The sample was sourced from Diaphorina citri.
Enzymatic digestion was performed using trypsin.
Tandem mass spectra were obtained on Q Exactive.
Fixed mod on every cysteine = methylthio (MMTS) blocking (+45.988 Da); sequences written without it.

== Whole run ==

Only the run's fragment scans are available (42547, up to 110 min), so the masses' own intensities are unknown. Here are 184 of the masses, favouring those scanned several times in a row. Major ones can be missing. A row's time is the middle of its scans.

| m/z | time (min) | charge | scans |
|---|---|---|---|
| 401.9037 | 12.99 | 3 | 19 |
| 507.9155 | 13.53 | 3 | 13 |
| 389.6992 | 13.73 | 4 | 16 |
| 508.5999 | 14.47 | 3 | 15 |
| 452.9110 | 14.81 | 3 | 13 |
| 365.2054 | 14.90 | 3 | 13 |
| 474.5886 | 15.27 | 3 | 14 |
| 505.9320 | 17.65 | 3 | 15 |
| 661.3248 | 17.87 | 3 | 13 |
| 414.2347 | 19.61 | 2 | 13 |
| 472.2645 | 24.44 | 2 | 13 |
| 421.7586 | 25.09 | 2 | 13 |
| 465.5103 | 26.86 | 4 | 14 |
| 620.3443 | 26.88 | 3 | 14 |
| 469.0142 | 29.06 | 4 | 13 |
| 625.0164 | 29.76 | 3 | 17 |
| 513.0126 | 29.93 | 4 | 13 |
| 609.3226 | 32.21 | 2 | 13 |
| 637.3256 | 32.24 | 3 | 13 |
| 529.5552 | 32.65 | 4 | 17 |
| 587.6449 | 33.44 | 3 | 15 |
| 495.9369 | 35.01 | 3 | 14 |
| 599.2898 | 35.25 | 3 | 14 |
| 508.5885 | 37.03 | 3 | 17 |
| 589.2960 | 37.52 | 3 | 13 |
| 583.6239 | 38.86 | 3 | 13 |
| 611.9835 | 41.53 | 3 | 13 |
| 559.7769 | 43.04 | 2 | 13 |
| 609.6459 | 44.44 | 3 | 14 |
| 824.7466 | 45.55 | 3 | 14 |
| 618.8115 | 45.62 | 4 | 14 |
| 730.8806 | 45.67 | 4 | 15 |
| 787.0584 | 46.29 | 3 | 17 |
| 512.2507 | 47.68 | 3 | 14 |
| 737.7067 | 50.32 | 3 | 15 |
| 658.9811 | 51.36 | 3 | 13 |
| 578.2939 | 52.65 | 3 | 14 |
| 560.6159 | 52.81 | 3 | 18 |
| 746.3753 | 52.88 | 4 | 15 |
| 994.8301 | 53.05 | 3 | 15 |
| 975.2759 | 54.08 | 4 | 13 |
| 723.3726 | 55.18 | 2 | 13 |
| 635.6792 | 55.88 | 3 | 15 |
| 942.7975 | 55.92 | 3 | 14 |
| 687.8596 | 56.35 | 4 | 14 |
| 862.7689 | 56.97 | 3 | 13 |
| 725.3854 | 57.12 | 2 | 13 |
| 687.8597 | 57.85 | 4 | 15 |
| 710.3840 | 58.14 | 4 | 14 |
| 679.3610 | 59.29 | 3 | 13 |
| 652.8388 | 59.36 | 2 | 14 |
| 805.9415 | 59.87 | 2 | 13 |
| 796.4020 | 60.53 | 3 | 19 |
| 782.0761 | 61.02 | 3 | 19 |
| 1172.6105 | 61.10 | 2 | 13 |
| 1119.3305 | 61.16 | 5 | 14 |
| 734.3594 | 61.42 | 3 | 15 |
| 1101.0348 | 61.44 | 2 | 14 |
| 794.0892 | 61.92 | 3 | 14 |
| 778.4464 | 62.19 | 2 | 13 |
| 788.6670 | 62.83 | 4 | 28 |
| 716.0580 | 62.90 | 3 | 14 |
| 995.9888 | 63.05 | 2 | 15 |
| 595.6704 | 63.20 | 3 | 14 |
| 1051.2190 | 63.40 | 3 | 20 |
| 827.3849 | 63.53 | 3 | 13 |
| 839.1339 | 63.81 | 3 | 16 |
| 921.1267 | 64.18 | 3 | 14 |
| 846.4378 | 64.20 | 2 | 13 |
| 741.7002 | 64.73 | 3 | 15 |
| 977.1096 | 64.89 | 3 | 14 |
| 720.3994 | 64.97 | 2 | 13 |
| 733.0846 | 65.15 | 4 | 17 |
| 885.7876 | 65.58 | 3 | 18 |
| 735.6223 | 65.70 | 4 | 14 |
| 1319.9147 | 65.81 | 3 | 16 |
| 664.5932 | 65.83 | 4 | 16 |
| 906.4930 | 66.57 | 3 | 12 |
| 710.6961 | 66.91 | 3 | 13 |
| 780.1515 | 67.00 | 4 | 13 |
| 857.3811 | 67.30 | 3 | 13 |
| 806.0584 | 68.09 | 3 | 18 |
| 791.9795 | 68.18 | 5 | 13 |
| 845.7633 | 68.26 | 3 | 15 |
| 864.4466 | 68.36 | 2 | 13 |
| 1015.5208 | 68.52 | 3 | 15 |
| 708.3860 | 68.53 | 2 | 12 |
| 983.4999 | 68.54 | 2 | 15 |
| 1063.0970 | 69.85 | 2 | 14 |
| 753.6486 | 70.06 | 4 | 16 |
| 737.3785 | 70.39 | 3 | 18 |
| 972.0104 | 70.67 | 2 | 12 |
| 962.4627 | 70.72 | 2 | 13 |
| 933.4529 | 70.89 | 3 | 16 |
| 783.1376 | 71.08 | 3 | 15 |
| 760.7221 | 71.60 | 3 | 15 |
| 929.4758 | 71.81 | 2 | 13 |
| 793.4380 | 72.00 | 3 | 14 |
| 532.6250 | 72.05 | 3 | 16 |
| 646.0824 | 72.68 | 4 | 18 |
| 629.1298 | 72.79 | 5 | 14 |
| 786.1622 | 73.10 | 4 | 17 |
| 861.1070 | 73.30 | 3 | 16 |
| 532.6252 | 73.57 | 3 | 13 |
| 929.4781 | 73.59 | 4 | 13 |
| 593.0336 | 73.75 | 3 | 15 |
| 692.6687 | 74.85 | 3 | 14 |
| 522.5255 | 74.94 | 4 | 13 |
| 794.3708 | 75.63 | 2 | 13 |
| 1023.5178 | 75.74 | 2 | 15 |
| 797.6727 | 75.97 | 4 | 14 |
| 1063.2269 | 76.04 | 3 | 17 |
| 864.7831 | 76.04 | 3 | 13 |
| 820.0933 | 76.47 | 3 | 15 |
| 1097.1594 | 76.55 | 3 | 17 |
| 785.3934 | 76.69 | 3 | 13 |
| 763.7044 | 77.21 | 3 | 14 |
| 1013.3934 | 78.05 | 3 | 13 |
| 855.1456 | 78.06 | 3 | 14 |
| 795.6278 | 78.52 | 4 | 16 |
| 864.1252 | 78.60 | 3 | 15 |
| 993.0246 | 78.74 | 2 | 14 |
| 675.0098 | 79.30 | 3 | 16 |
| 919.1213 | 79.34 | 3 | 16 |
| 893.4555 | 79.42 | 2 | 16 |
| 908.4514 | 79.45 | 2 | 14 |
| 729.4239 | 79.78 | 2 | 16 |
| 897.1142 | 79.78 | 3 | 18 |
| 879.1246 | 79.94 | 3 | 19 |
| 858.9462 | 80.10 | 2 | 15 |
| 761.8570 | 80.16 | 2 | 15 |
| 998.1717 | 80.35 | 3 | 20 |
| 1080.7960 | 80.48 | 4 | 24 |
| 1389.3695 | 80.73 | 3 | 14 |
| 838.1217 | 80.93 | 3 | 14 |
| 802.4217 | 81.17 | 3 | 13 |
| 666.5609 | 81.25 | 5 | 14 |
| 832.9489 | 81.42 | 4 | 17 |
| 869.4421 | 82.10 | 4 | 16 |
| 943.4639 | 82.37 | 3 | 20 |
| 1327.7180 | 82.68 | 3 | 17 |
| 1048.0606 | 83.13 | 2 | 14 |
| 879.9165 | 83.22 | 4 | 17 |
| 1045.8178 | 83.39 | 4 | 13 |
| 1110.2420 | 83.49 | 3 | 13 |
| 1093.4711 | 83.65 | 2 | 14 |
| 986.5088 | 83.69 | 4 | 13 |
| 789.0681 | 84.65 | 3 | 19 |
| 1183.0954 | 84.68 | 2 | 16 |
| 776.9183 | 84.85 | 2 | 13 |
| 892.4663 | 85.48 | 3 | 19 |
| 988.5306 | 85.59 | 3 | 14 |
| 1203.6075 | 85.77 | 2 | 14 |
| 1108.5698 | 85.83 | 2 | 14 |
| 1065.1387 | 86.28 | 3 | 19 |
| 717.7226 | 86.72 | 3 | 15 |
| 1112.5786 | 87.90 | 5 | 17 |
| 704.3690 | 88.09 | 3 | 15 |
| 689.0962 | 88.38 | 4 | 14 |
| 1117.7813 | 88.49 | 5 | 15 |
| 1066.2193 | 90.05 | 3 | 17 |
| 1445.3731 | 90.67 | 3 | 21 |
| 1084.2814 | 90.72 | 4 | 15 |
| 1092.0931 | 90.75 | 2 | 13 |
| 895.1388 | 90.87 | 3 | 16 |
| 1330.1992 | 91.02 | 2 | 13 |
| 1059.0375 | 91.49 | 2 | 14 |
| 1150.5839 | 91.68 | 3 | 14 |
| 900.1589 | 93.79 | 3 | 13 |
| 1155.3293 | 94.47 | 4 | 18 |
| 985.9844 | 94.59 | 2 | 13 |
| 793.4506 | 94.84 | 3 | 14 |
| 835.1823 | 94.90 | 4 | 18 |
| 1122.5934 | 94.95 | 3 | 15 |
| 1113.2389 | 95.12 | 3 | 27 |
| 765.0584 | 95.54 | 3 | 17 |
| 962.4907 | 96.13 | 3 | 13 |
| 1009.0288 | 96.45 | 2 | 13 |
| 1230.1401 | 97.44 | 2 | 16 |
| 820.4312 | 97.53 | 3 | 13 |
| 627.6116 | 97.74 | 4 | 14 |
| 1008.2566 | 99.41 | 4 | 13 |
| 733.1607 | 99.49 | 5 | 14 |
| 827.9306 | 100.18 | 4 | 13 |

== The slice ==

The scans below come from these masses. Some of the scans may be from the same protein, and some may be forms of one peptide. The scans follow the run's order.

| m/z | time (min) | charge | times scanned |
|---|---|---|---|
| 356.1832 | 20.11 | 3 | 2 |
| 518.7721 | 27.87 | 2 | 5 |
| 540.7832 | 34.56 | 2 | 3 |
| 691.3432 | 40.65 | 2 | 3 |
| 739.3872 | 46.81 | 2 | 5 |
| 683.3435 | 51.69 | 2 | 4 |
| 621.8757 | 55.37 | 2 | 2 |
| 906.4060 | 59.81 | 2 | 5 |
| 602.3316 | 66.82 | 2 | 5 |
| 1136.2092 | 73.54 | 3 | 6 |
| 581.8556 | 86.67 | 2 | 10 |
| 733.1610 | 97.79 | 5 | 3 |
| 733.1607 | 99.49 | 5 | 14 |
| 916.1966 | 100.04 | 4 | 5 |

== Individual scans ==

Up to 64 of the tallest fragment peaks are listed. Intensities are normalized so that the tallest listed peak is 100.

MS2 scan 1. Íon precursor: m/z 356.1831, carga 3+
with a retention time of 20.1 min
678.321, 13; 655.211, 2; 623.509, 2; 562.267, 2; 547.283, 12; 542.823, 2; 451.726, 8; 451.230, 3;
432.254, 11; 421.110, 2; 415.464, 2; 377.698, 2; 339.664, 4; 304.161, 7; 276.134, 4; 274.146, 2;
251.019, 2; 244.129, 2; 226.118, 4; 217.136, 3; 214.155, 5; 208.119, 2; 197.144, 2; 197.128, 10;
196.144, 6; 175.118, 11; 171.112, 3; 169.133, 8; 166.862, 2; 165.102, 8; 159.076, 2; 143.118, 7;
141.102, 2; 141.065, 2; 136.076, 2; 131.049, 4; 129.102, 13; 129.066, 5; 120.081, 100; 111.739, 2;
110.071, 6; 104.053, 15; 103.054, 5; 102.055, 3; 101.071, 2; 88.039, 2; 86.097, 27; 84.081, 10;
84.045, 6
First choice: FQIMDKER
Confidence in the match: 99%
Peak labels: immonium F (120.08) | immonium L/I (86.10) | immonium M (104.05) | y5 (678.32) | y4 (547.28) | y3 (432.25) | y1 (175.12) | immonium K-NH3 (84.08) | y7-NH3^2 (451.73) | y2 (304.16) | immonium E-H2O (84.05) | y5^2 (339.66) | b2 (276.13) | immonium E (102.06) | y7-H2O^2 (451.23) | y4^2 (274.15) | internal-DK (244.13) | immonium D (88.04) | y3-NH3^2 (208.12) | immonium Q (101.07)

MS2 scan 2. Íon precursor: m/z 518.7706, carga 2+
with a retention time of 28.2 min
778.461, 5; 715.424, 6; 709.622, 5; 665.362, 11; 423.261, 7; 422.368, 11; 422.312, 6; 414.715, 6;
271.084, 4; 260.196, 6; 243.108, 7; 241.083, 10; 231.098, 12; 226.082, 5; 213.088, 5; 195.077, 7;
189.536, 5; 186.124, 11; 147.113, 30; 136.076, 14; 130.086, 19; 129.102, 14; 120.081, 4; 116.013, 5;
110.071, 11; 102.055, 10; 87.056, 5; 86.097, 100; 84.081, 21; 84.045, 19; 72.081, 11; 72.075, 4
First choice: EEINQYIK
Confidence in the match: 95%
Peak labels: immonium L/I (86.10) | y1 (147.11) | immonium K-NH3 (84.08) | y1-NH3 (130.09) | immonium E-H2O (84.05) | immonium Y (136.08) | y1-H2O (129.10) | a2 (231.10) | y5 (665.36) | a1 (102.06) | b2-H2O (241.08) | internal-NQ (243.11) | y3 (423.26) | y2 (260.20) | immonium N (87.06)

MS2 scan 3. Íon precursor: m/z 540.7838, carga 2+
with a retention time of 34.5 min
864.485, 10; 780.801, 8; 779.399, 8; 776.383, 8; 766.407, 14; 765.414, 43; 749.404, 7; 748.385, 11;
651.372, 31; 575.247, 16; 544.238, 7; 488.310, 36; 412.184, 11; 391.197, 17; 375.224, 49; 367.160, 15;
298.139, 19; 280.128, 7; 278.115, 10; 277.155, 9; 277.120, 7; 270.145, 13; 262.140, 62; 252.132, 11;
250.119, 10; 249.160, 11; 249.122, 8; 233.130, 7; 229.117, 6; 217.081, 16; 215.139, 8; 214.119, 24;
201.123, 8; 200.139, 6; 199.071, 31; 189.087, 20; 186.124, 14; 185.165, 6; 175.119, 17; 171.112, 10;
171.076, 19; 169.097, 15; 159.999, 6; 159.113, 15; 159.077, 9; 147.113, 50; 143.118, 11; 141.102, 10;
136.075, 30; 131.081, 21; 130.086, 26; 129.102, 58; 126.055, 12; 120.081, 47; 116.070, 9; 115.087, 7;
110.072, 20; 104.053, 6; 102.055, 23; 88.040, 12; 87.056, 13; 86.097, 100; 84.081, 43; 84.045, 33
First choice: ESVNYLLDK
Confidence in the match: 99%
Peak labels: immonium L/I (86.10) | y2 (262.14) | y1-H2O (129.10) | y1 (147.11) | y3 (375.22) | immonium K-NH3 (84.08) | y6 (765.41) | y4 (488.31) | immonium E-H2O (84.05) | y5 (651.37) | b2-H2O (199.07) | immonium Y (136.08) | y1-NH3 (130.09) | internal-VN (214.12) | a1 (102.06) | a2 (189.09) | b3-H2O (298.14) | internal-NYL (391.20) | b5-H2O (575.25) | b2 (217.08) | internal-VN-CO (186.12) | immonium N (87.06) | immonium D (88.04) | b4-H2O (412.18) | internal-YL-CO (249.16) | y6-NH3 (748.39) | internal-NY-CO (250.12) | y7 (864.49) | internal-NY (278.12) | internal-YL (277.16) | internal-LD-CO (201.12) | internal-LD (229.12)

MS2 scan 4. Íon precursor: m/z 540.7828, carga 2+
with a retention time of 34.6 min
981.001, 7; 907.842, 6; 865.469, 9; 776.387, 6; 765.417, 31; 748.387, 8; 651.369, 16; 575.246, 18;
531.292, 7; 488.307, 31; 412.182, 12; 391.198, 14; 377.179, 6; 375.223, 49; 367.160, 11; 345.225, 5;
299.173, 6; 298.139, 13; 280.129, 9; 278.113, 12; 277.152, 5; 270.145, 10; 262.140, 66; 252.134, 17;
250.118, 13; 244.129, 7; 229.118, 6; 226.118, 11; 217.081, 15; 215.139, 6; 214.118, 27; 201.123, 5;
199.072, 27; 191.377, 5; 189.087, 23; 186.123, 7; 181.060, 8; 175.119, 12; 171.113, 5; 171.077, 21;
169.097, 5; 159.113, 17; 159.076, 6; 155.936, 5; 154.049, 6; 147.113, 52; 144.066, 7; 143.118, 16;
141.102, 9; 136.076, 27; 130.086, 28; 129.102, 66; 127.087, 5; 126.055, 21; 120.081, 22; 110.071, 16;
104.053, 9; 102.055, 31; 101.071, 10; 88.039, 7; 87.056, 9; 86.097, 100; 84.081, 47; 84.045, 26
Same precursor as scan 3 and at about the same time. The peaks in common include that scan's b2, y1, y2, y3, y4, y5 and y6.
First choice: ESVNYLLDK
Confidence in the match: 99%
Peak labels: immonium L/I (86.10) | y2 (262.14) | y1-H2O (129.10) | y1 (147.11) | y3 (375.22) | immonium K-NH3 (84.08) | y4 (488.31) | a1 (102.06) | y6 (765.42) | y1-NH3 (130.09) | b2-H2O (199.07) | internal-VN (214.12) | immonium Y (136.08) | immonium E-H2O (84.05) | a2 (189.09) | b5-H2O (575.25) | y5 (651.37) | b2 (217.08) | internal-NYL (391.20) | internal-NY-CO (250.12) | b3-H2O (298.14) | internal-NY (278.11) | b4-H2O (412.18) | immonium N (87.06) | y6-NH3 (748.39) | immonium D (88.04) | internal-VN-CO (186.12) | y2-H2O (244.13) | internal-VNY (377.18) | internal-LD (229.12) | internal-LD-CO (201.12) | internal-YL (277.15)

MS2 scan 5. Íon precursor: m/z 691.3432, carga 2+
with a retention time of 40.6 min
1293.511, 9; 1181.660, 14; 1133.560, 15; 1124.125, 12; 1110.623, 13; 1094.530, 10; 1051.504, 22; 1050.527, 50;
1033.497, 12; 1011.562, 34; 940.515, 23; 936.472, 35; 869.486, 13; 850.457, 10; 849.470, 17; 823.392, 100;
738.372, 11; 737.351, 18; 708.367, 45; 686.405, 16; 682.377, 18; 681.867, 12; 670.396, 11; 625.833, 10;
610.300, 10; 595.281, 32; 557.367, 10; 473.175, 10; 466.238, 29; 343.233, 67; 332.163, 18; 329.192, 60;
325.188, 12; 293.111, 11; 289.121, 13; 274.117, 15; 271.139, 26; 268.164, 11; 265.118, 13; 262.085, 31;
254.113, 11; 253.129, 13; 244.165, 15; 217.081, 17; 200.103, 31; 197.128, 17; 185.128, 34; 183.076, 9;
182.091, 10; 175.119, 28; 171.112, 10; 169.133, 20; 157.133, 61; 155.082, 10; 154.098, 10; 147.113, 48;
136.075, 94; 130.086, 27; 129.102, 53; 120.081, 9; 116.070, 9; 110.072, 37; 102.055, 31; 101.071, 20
First choice: AIM(ox)NLDIEQYR
Confidence in the match: 99%
Peak labels: y6 (823.39) | immonium Y (136.08) | a2 (157.13) | y8 (1050.53) | y5 (708.37) | y7 (936.47) | b2 (185.13) | y4 (595.28) | immonium E (102.06) | y3 (466.24) | y1 (175.12) | immonium Q (101.07) | b3 (332.16) | y9-CH4SO (1133.56) | y8-NH3 (1033.50) | b3-CH4SO (268.16)

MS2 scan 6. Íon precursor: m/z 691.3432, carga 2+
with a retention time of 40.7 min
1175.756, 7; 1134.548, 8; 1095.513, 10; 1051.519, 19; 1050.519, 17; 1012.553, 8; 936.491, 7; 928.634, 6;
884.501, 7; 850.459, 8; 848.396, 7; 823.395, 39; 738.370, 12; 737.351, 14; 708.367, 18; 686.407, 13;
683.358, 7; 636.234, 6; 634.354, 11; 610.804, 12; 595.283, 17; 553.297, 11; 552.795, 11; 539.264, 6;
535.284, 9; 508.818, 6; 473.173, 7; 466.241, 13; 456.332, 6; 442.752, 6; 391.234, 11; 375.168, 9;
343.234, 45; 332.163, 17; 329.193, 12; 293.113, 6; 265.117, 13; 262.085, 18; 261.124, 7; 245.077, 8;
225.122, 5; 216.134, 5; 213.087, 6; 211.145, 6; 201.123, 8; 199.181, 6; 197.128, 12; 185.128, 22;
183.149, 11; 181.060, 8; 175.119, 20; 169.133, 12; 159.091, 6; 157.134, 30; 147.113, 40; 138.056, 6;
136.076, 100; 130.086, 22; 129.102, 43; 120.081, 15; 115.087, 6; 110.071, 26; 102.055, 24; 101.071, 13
Same precursor as scan 5 and at about the same time. Recurring here: scan 5's b2, b3, y1, y3, y4, y5, y6 and y8.
First choice: AIM(ox)NLDIEQYR
Confidence in the match: 99%
Peak labels: immonium Y (136.08) | y6 (823.40) | a2 (157.13) | immonium E (102.06) | b2 (185.13) | y1 (175.12) | y8 13C (1051.52) | y5 (708.37) | y8 (1050.52) | b3 (332.16) | y4 (595.28) | immonium Q (101.07) | y3 (466.24) | internal-IM(ox)N (375.17)

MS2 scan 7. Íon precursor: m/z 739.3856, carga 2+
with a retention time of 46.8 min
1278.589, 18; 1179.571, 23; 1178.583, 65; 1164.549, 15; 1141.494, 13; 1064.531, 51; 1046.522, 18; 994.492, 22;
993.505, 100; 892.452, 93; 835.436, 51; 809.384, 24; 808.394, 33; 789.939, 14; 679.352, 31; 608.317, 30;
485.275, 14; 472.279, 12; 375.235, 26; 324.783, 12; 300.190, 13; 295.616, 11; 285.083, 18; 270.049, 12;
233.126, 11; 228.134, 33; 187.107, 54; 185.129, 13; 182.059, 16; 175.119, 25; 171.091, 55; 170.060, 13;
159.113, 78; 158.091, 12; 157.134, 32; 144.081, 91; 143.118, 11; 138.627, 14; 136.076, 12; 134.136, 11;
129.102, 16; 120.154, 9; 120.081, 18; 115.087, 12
First choice: SVINATGPFTDSIR
Confidence in the match: 99%
Peak labels: y9 (993.51) | y8 (892.45) | a2 (159.11) | y11 (1178.58) | b2 (187.11) | y7 (835.44) | y10 (1064.53) | internal-IN (228.13) | y3 (375.24) | y1 (175.12) | immonium F (120.08) | y10-H2O (1046.52) | b5 (485.28) | b3 (300.19) | y1-NH3 (158.09)

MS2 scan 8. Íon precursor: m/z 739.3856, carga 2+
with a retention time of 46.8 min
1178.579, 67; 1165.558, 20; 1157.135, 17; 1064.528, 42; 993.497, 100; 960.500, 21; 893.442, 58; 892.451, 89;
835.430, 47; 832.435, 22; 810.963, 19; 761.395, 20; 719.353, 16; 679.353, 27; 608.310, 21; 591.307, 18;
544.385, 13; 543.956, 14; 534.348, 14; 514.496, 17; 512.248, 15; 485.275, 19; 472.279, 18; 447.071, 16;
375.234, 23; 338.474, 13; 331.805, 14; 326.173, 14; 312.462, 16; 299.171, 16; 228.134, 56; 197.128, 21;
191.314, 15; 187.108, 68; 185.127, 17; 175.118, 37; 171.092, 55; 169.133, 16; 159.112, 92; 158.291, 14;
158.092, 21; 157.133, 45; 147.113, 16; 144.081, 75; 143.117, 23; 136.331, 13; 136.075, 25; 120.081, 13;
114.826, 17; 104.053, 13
The same precursor as scan 7 and at about the same time. Shared peaks include that scan's b5, y1, y3, y7, y8, y9, y10 and y11.
First choice: SVINATGPFTDSIR
Confidence in the match: 99%
Peak labels: y9 (993.50) | a2 (159.11) | y8 (892.45) | b2 (187.11) | y11 (1178.58) | internal-IN (228.13) | y7 (835.43) | y10 (1064.53) | y1 (175.12) | y3 (375.23) | y1-NH3 (158.09) | b5 (485.28) | y5 (591.31) | internal-INA (299.17) | immonium F (120.08)

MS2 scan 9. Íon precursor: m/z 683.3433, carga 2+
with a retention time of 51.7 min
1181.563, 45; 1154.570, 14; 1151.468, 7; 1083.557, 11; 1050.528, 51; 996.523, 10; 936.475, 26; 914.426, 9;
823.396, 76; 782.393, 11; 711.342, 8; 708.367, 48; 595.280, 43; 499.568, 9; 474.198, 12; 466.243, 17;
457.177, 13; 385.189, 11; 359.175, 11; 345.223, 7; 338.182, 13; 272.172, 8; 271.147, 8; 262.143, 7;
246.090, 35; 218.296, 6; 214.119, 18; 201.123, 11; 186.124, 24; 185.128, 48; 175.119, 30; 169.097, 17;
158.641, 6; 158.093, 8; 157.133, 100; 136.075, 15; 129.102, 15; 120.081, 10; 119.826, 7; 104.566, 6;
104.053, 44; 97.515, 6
Compared with scan 5, this peptide measures about 16.00 Da lighter. The peaks in common include scan 5's b2, y1, y3, y4, y5, y6, y7 and y8.
First choice: AIMNLDIEQYR
Confidence in the match: 99%
Peak labels: a2 (157.13) | y6 (823.40) | y8 (1050.53) | b2 (185.13) | y5 (708.37) | y9 (1181.56) | immonium M (104.05) | y4 (595.28) | internal-MN (246.09) | y1 (175.12) | y7 (936.48) | y3 (466.24) | immonium Y (136.08) | y2 (338.18) | internal-MNLD (474.20) | internal-IMN (359.18) | y1-NH3 (158.09)

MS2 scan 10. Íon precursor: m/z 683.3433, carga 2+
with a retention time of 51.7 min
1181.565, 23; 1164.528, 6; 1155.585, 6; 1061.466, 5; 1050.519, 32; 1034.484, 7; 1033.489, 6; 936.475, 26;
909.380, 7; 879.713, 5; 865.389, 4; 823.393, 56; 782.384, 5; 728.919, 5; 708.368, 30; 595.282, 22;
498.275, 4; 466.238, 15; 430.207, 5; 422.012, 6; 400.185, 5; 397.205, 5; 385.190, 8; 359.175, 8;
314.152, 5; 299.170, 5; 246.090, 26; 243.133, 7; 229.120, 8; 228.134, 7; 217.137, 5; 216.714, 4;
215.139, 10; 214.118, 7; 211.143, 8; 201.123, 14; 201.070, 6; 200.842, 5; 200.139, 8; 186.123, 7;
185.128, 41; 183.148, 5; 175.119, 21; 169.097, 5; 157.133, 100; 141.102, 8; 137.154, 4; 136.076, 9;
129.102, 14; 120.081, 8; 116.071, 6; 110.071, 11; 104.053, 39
The same precursor as scan 9 and at about the same time. Recurring here: scan 9's y1, y3, y4, y5, y6, y7, y8 and y9.
First choice: AIMNLDIEQYR
Confidence in the match: 99%
Peak labels: a2 (157.13) | y6 (823.39) | b2 (185.13) | immonium M (104.05) | y8 (1050.52) | y5 (708.37) | internal-MN (246.09) | y7 (936.48) | y9 (1181.57) | y4 (595.28) | y1 (175.12) | y3 (466.24) | internal-LD-CO (201.12) | internal-IE-CO (215.14) | immonium Y (136.08) | internal-LD (229.12) | internal-NL-CO (200.14) | internal-IMN (359.18) | internal-IE (243.13) | internal-NL (228.13) | y8-NH3 13C (1034.48) | y9-NH3 (1164.53) | y8-NH3 (1033.49) | b4 (430.21)

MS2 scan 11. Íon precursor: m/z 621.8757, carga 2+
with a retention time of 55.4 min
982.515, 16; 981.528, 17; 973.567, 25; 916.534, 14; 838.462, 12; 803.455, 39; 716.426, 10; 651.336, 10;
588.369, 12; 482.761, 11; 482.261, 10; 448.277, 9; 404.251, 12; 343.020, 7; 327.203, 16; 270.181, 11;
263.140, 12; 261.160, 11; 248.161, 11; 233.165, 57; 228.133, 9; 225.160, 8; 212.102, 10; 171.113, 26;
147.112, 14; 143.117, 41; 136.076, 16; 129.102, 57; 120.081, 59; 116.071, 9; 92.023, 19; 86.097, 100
First choice: GLVGISQLASGLK
Confidence in the match: 99%
Peak labels: immonium L/I (86.10) | y1-H2O (129.10) | a2 (143.12) | y8 (803.46) | b2 (171.11) | y10 (973.57) | b4 (327.20) | y1 (147.11) | y9 (916.53) | y6 (588.37) | y4 (404.25) | b3 (270.18) | y7 (716.43)

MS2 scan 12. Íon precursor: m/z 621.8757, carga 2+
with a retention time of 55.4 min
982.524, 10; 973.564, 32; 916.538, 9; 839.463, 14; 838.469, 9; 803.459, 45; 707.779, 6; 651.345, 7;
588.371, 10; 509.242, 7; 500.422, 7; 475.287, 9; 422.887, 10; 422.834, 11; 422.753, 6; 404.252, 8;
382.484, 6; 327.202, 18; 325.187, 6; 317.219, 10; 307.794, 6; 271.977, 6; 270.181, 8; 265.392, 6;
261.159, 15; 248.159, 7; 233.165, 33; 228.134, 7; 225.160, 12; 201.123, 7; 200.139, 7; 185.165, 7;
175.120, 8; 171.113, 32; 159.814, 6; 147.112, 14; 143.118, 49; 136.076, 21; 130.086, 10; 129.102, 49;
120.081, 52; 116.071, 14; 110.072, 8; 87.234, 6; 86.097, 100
The same precursor as scan 11 and at about the same time. Shared peaks include that scan's b3, b4, y1, y4, y6, y8, y9 and y10.
First choice: GLVGISQLASGLK
Confidence in the match: 99%
Peak labels: immonium L/I (86.10) | y1-H2O (129.10) | a2 (143.12) | y8 (803.46) | y10 (973.56) | b2 (171.11) | b4 (327.20) | y1 (147.11) | y1-NH3 (130.09) | y3 (317.22) | y6 (588.37) | y9 (916.54) | y5 (475.29) | y4 (404.25) | b3 (270.18) | internal-IS (201.12)

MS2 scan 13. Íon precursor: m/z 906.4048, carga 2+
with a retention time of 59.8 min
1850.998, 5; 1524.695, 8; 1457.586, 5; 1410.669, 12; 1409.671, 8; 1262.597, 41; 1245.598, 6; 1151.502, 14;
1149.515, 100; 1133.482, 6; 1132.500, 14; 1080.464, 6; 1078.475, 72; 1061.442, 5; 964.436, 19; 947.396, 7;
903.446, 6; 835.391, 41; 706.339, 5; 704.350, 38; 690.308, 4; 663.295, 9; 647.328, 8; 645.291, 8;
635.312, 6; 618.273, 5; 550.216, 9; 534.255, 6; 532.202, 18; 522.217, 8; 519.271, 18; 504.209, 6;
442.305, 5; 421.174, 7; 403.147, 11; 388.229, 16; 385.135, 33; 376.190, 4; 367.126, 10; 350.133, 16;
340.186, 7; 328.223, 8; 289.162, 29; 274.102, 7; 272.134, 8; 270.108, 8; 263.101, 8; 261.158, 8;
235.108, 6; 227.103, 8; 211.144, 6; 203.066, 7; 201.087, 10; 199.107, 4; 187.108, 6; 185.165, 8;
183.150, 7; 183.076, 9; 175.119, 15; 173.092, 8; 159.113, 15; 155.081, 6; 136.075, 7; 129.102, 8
First choice: EASDFLANEMGQMVNR
Confidence in the match: 99%
Peak labels: y10 (1149.52) | y9 (1078.48) | y7 (835.39) | y11 (1262.60) | y6 (704.35) | b4-H2O (385.14) | y2 (289.16) | y8 (964.44) | y4 (519.27) | b5-H2O (532.20) | internal-SDF (350.13) | y3 (388.23) | y1 (175.12) | y12 13C (1410.67) | b4 (403.15) | b2 (201.09) | b5 (550.22) | b2-H2O (183.08) | b6 (663.30) | y12 (1409.67) | a5 (522.22) | internal-DF (263.10) | b3-H2O (270.11) | y13 (1524.70) | b6-H2O (645.29) | internal-FL (261.16) | y2-NH3 (272.13) | y5 (647.33) | a2 (173.09) | internal-SD (203.07) | internal-ASDF (421.17) | internal-ASD (274.10) | internal-DF-CO (235.11) | y9-NH3 (1061.44)

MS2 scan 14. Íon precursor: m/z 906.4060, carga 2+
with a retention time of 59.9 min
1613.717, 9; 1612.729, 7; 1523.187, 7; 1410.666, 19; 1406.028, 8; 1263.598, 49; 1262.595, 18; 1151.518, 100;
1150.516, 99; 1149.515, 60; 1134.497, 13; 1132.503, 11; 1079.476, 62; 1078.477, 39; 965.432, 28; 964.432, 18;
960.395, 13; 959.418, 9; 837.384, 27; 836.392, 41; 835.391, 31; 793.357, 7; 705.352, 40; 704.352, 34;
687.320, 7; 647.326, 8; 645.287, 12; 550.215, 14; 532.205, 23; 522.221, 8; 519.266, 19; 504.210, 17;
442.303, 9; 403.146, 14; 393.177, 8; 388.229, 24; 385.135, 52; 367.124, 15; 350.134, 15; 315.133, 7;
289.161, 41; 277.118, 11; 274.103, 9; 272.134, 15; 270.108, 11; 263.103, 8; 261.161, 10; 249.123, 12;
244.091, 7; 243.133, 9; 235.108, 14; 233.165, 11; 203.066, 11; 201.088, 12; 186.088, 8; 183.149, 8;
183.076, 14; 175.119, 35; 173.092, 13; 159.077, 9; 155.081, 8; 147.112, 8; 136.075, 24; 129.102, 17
The same precursor as scan 13 and at about the same time. The peaks in common include scan 13's y4, y5, y6, y7, y8, y9, y10 and y11.
First choice: EASDFLANEMGQMVNR
Confidence in the match: 99%
Peak labels: y10 (1149.52) | b4-H2O (385.14) | y2 (289.16) | y9 (1078.48) | y1 (175.12) | y6 (704.35) | y7 (835.39) | y3 (388.23) | b5-H2O (532.21) | y4 (519.27) | y11 (1262.60) | y8 (964.43) | y2-NH3 (272.13) | internal-SDF (350.13) | internal-DF-CO (235.11) | b5 (550.22) | b4 (403.15) | b2-H2O (183.08) | b9-NH3 (960.40) | a2 (173.09) | b6-H2O (645.29) | b2 (201.09) | internal-SD (203.07) | internal-FL-CO (233.17) | b3-H2O (270.11) | internal-FL (261.16) | internal-AS (159.08) | internal-ASD (274.10) | b9-H2O (959.42) | a5 (522.22) | y5 (647.33) | internal-DF (263.10) | internal-AN (186.09) | y6-NH3 (687.32) | internal-NE (244.09)

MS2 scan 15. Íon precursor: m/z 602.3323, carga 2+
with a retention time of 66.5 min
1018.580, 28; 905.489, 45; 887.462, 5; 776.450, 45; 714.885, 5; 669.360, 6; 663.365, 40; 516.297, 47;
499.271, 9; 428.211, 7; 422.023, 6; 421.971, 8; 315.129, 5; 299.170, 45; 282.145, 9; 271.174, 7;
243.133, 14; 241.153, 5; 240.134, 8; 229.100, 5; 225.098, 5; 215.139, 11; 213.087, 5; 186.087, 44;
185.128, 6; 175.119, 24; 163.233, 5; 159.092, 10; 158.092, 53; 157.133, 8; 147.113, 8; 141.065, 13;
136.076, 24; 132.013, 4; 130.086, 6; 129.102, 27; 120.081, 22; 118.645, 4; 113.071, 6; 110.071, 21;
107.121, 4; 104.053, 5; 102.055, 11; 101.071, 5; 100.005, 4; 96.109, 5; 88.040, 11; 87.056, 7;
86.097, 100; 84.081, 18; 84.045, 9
First choice: NALELFPMIR
Confidence in the match: 99%
Peak labels: immonium L/I (86.10) | a2 (158.09) | y4 (516.30) | b3 (299.17) | y7 (905.49) | y6 (776.45) | b2 (186.09) | y5 (663.37) | y8 (1018.58) | y1 (175.12) | immonium F (120.08) | internal-LE (243.13) | immonium E (102.06) | internal-LE-CO (215.14) | immonium E-H2O (84.05) | b3-NH3 (282.15) | y4-NH3 (499.27) | internal-AL-CO (157.13) | a1 (87.06) | a3 (271.17) | b4 (428.21) | internal-AL (185.13) | internal-PM (229.10) | immonium M (104.05)

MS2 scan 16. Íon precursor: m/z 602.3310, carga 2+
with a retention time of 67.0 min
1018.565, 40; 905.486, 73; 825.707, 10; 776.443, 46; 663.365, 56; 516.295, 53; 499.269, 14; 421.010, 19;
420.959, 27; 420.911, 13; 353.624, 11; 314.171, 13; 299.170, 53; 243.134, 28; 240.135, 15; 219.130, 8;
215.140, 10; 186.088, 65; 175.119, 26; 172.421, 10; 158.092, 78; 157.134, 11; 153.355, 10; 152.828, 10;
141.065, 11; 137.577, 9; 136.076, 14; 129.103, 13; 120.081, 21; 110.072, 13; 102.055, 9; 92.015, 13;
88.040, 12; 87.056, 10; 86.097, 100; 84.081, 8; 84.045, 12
Same precursor as scan 15. Recurring here: scan 15's b2, b3, y1, y4, y5, y6, y7 and y8.
First choice: NALELFPMIR
Confidence in the match: 99%
Peak labels: immonium L/I (86.10) | a2 (158.09) | y7 (905.49) | b2 (186.09) | y5 (663.37) | b3 (299.17) | y4 (516.30) | y6 (776.44) | y8 (1018.57) | internal-LE (243.13) | y1 (175.12) | immonium F (120.08) | y4-NH3 (499.27) | internal-ALE (314.17) | immonium E-H2O (84.05) | a1 (87.06) | internal-LE-CO (215.14) | immonium E (102.06)

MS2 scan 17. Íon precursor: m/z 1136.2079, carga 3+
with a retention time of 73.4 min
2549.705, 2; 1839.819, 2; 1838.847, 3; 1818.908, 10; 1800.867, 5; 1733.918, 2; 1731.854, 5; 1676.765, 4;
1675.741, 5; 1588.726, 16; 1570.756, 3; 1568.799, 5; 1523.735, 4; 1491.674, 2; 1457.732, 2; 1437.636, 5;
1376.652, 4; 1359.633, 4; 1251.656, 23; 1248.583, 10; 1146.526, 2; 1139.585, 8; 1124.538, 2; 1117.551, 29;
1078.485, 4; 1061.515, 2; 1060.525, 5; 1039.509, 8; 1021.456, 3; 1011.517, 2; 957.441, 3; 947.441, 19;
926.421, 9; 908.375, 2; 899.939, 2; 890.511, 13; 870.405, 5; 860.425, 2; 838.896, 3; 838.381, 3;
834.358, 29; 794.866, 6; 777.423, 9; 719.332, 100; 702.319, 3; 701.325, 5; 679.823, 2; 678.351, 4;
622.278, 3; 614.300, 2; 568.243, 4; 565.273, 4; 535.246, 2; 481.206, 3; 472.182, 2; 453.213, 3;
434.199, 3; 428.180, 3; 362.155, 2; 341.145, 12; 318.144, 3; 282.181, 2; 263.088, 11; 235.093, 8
First choice: ICVPSSGVHIVLPGYYSPDQMGLLDPSTSDGR
Confidence in the match: 99%
Peak labels: y7 (719.33) | y8 (834.36) | y11 (1117.55) | b12 (1251.66) | y9 (947.44) | y15 (1588.73) | internal-PDQ (341.15) | b2 (263.09) | y12 (1248.58) | b9 (926.42) | a2 (235.09) | b10 (1039.51) | y15^2 (794.87) | b16 (1731.85) | b15 (1568.80) | y7-H2O (701.33) | y10 (1060.53) | b17-H2O (1800.87) | y13 (1376.65) | internal-PSSGVH (565.27) | y20^2 (1078.49) | internal-PGYYS (568.24) | y4 (434.20) | y16^2 (838.38) | y6 (622.28) | internal-PGY (318.14) | internal-PGYY (481.21) | internal-SPDQ (428.18) | y14 (1491.67) | b3 (362.16) | internal-PDQM (472.18) | y5 (535.25) | y13-H2O^2 (679.82)

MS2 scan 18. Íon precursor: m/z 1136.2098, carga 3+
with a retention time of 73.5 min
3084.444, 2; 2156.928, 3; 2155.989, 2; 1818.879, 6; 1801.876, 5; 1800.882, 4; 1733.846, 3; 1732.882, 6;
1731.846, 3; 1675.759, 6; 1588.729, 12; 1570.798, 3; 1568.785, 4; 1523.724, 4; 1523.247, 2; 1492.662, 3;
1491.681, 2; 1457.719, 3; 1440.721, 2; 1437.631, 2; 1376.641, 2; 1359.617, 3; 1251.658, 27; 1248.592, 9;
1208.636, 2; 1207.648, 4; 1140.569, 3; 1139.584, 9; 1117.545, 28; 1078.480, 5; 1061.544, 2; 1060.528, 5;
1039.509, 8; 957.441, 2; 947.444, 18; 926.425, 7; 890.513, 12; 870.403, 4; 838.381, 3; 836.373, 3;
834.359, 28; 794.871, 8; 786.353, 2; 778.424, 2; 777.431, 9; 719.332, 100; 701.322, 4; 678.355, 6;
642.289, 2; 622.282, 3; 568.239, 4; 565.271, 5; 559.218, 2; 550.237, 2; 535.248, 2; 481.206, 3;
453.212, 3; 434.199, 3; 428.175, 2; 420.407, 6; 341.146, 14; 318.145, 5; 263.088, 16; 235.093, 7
The same precursor as scan 17 and at about the same time. Shared peaks include that scan's y11, y12, y13, y14, y15, y15^2, y16^2 and y20^2.
First choice: ICVPSSGVHIVLPGYYSPDQMGLLDPSTSDGR
Confidence in the match: 99%
Peak labels: y7 (719.33) | y8 (834.36) | y11 (1117.55) | b12 (1251.66) | y9 (947.44) | b2 (263.09) | internal-PDQ (341.15) | y15 (1588.73) | y12 (1248.59) | y15^2 (794.87) | b10 (1039.51) | b9 (926.43) | a2 (235.09) | b17 (1818.88) | y16 (1675.76) | y10 (1060.53) | internal-PGY (318.15) | internal-PSSGVH (565.27) | y20^2 (1078.48) | b17-H2O 13C (1801.88) | b15 (1568.79) | y7-H2O (701.32) | internal-PGYYS (568.24) | b17-H2O (1800.88) | y13-NH3 (1359.62) | y4 (434.20) | b16 (1731.85) | y16^2 (838.38) | y6 (622.28) | internal-PGYY (481.21) | y13 (1376.64) | y5 (535.25) | internal-SPDQ (428.18) | y29^2 (1523.25) | internal-PDQMGL (642.29) | y15-NH3^2 (786.35) | y14 (1491.68) | y20 (2155.99)

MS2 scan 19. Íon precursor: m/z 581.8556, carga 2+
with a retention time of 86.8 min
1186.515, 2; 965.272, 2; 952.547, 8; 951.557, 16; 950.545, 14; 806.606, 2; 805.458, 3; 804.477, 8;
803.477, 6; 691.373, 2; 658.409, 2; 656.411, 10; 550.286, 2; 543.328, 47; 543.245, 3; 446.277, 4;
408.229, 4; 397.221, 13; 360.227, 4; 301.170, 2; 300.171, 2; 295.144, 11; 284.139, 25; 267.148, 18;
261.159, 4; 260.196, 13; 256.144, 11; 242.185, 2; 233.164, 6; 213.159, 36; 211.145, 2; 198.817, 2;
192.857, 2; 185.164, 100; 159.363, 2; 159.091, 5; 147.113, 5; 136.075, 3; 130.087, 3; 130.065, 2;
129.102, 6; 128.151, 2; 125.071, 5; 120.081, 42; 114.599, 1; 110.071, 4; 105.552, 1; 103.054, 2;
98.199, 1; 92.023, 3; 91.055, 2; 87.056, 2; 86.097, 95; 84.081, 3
First choice: VIFFLPWLK
Confidence in the match: 99%
Peak labels: a2 (185.16) | immonium L/I (86.10) | y4 (543.33) | immonium F (120.08) | b2 (213.16) | internal-PW (284.14) | internal-FF-CO (267.15) | y7 13C (951.56) | y7 (950.55) | y2 (260.20) | internal-LPW (397.22) | internal-PW-CO (256.14) | internal-FF (295.14) | y5 (656.41) | y1-H2O (129.10) | y6 (803.48) | internal-IF-CO (233.16) | y1 (147.11) | immonium W (159.09) | internal-IF (261.16) | y3 (446.28) | internal-IFF (408.23) | b3 (360.23) | immonium K-NH3 (84.08) | y1-NH3 (130.09) | internal-LP (211.15) | y2-H2O (242.19) | internal-WL (300.17)

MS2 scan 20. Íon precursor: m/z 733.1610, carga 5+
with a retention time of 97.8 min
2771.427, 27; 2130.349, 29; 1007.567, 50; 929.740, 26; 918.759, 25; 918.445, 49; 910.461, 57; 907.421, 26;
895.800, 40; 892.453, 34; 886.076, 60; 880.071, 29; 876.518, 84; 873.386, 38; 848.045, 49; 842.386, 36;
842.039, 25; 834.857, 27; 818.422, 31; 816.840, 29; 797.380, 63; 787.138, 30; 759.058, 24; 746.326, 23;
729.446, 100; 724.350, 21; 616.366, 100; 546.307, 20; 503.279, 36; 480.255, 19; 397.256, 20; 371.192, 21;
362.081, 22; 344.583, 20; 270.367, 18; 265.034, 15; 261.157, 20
First choice: HTIAGTTDLPCDVTHHPKPTEDEIMFILQEVK
Confidence in the match: 90%
Peak labels: y5 (616.37) | y6 (729.45) | y7 (876.52) | b8 (797.38) | b9 (910.46) | y8 (1007.57) | b23^3 (848.05) | b16^2 (873.39) | y4 (503.28) | b9-H2O (892.45) | internal-PCD (362.08) | internal-LQE (371.19) | internal-FI (261.16) | b5 (480.26)

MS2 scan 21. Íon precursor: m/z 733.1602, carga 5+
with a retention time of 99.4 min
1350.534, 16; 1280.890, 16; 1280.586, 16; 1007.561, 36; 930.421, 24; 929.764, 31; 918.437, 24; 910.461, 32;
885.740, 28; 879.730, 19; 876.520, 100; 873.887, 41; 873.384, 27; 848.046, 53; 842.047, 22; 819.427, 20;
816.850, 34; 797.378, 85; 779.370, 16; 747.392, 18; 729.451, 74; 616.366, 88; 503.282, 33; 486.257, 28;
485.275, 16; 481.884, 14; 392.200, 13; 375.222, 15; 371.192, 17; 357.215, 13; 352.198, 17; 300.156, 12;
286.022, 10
Same precursor as scan 20, but 2 min later. The peaks in common include that scan's b9, b16^2, b23^3, y4, y5, y6, y7 and y8.
First choice: HTIAGTTDLPCDVTHHPKPTEDEIMFILQEVK
Confidence in the match: 90%
Peak labels: y7 (876.52) | y5 (616.37) | b8 (797.38) | y6 (729.45) | b23^3 (848.05) | b16^2 13C (873.89) | y8 (1007.56) | y4 (503.28) | b9 (910.46) | b24^3 (885.74) | y4-NH3 (486.26) | b16^2 (873.38) | internal-LQE (371.19) | b3 (352.20) | y4-H2O (485.28) | b8-H2O (779.37) | y3 (375.22) | internal-IMF (392.20) | y3-H2O (357.22)

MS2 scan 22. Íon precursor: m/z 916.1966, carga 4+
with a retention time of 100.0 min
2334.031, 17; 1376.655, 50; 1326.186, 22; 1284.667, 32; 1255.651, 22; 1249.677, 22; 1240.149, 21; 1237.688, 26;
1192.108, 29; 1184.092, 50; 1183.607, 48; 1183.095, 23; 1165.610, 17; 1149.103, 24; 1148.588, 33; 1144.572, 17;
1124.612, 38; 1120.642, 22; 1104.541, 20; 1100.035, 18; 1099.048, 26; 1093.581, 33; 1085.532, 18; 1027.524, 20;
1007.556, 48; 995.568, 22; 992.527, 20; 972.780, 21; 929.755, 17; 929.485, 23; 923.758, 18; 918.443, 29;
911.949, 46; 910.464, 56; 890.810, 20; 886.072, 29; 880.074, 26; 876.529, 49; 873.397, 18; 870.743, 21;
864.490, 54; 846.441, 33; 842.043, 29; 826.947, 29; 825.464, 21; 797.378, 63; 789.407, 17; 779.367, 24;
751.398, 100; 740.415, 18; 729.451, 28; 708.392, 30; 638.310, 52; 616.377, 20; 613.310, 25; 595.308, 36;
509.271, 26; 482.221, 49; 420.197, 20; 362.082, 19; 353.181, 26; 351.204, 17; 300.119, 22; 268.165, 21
Same neutral mass as scan 21, at another charge. Recurring here: that scan's b8, b9, b16^2, y5, y6, y7 and y8.
First choice: HTIAGTTDLPCDVTHHPKPTEDEIMFILQEVK
Confidence in the match: 90%
Peak labels: b8 (797.38) | b9 (910.46) | y23^2 (1376.66) | y7 (876.53) | y8 (1007.56) | parent-NH3^4 (911.95) | y14^2 (846.44) | y6 (729.45) | b8-H2O (779.37) | y9 (1120.64) | y10 (1249.68) | y17^2 (1027.52) | y5 (616.38) | internal-PCD (362.08) | b16^2 (873.40) | y13-NH3^2 (789.41)

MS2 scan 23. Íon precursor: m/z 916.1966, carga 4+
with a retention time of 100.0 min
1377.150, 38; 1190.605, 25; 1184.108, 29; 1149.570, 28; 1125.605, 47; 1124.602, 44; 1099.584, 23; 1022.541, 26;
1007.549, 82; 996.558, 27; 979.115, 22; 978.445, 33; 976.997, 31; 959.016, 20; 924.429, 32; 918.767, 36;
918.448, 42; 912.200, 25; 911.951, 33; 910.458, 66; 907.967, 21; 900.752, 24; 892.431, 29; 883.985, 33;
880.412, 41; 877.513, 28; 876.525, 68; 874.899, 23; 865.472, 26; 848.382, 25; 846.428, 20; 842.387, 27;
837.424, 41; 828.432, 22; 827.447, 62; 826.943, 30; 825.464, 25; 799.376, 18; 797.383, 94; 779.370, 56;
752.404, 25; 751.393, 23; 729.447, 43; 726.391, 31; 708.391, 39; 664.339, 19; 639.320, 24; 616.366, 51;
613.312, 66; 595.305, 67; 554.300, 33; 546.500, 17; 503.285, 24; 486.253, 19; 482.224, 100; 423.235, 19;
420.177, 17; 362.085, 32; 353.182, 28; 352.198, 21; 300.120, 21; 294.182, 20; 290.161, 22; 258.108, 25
Same precursor as scan 22 and at about the same time. Recurring here: scan 22's b8, b9, y5, y6, y7, y8 and y14^2.
First choice: HTIAGTTDLPCDVTHHPKPTEDEIMFILQEVK
Confidence in the match: 90%
Peak labels: b8 (797.38) | y8 (1007.55) | y7 (876.53) | b9 (910.46) | b8-H2O (779.37) | y5 (616.37) | y6 (729.45) | y14-H2O^2 (837.42) | parent-NH3^4 (911.95) | b26^3 (978.45) | internal-PCD (362.09) | parent-NH3^4 13C (912.20) | y4 (503.29) | b3 (352.20) | y14^2 (846.43) | y16^2 (959.02) | b4 (423.24) | y4-NH3 (486.25) | b7-H2O (664.34)

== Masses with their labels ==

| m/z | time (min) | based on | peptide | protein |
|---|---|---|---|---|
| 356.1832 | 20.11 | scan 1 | FQIMDKER | Glycerol-3-phosphate dehydrogenase (A0A3Q0IP96) |
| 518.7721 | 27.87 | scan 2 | EEINQYIK | Glycerol-3-phosphate dehydrogenase (A0A3Q0IP96) |
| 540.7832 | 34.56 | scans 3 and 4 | ESVNYLLDK | Uncharacterized protein LOC103507066 isoform X1 (A0A1S3CXA8) |
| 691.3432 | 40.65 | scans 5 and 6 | AIM(ox)NLDIEQYR | Glycerol-3-phosphate dehydrogenase (A0A3Q0IP96) |
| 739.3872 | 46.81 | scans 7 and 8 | SVINATGPFTDSIR | Glycerol-3-phosphate dehydrogenase (A0A3Q0IP96) |
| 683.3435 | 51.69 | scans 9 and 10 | AIMNLDIEQYR | Glycerol-3-phosphate dehydrogenase (A0A3Q0IP96) |
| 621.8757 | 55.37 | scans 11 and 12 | GLVGISQLASGLK | Uncharacterized protein LOC103507066 isoform X1 (A0A1S3CXA8) |
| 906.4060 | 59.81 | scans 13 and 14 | EASDFLANEMGQMVNR | Glycerol-3-phosphate dehydrogenase (A0A3Q0IP96) |
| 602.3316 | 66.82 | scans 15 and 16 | NALELFPMIR | Glycerol-3-phosphate dehydrogenase (A0A3Q0IP96) |
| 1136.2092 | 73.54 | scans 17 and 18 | ICVPSSGVHIVLPGYYSPDQMGLLDPSTSDGR | Glycerol-3-phosphate dehydrogenase (A0A3Q0IP96) |
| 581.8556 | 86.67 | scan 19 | VIFFLPWLK | Glycerol-3-phosphate dehydrogenase (A0A3Q0IP96) |
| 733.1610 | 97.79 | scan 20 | HTIAGTTDLPCDVTHHPKPTEDEIMFILQEVK | Glycerol-3-phosphate dehydrogenase (A0A3Q0IP96) |
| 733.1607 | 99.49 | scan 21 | HTIAGTTDLPCDVTHHPKPTEDEIMFILQEVK | Glycerol-3-phosphate dehydrogenase (A0A3Q0IP96) |
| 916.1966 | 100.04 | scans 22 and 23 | HTIAGTTDLPCDVTHHPKPTEDEIMFILQEVK | Glycerol-3-phosphate dehydrogenase (A0A3Q0IP96) |

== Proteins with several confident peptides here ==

- Scans 1, 2, 5, 6, 7, 8, 9, 10, 13, 14, 15, 16, 17, 18, 19, 20, 21, 22 and 23: 9 peptides of Glycerol-3-phosphate dehydrogenase (LOC103507480, A0A3Q0IP96). These scans cover residues 124-134, 198-207, 279-292, 302-374, 389-404, 417-424 and 426-433 of its 524 residues.
- Scans 3, 4, 11 and 12: 2 peptides of Uncharacterized protein LOC103507066 isoform X1 (LOC103507066, A0A1S3CXA8). These scans cover residues 36-48 and 61-69 of its 202 residues.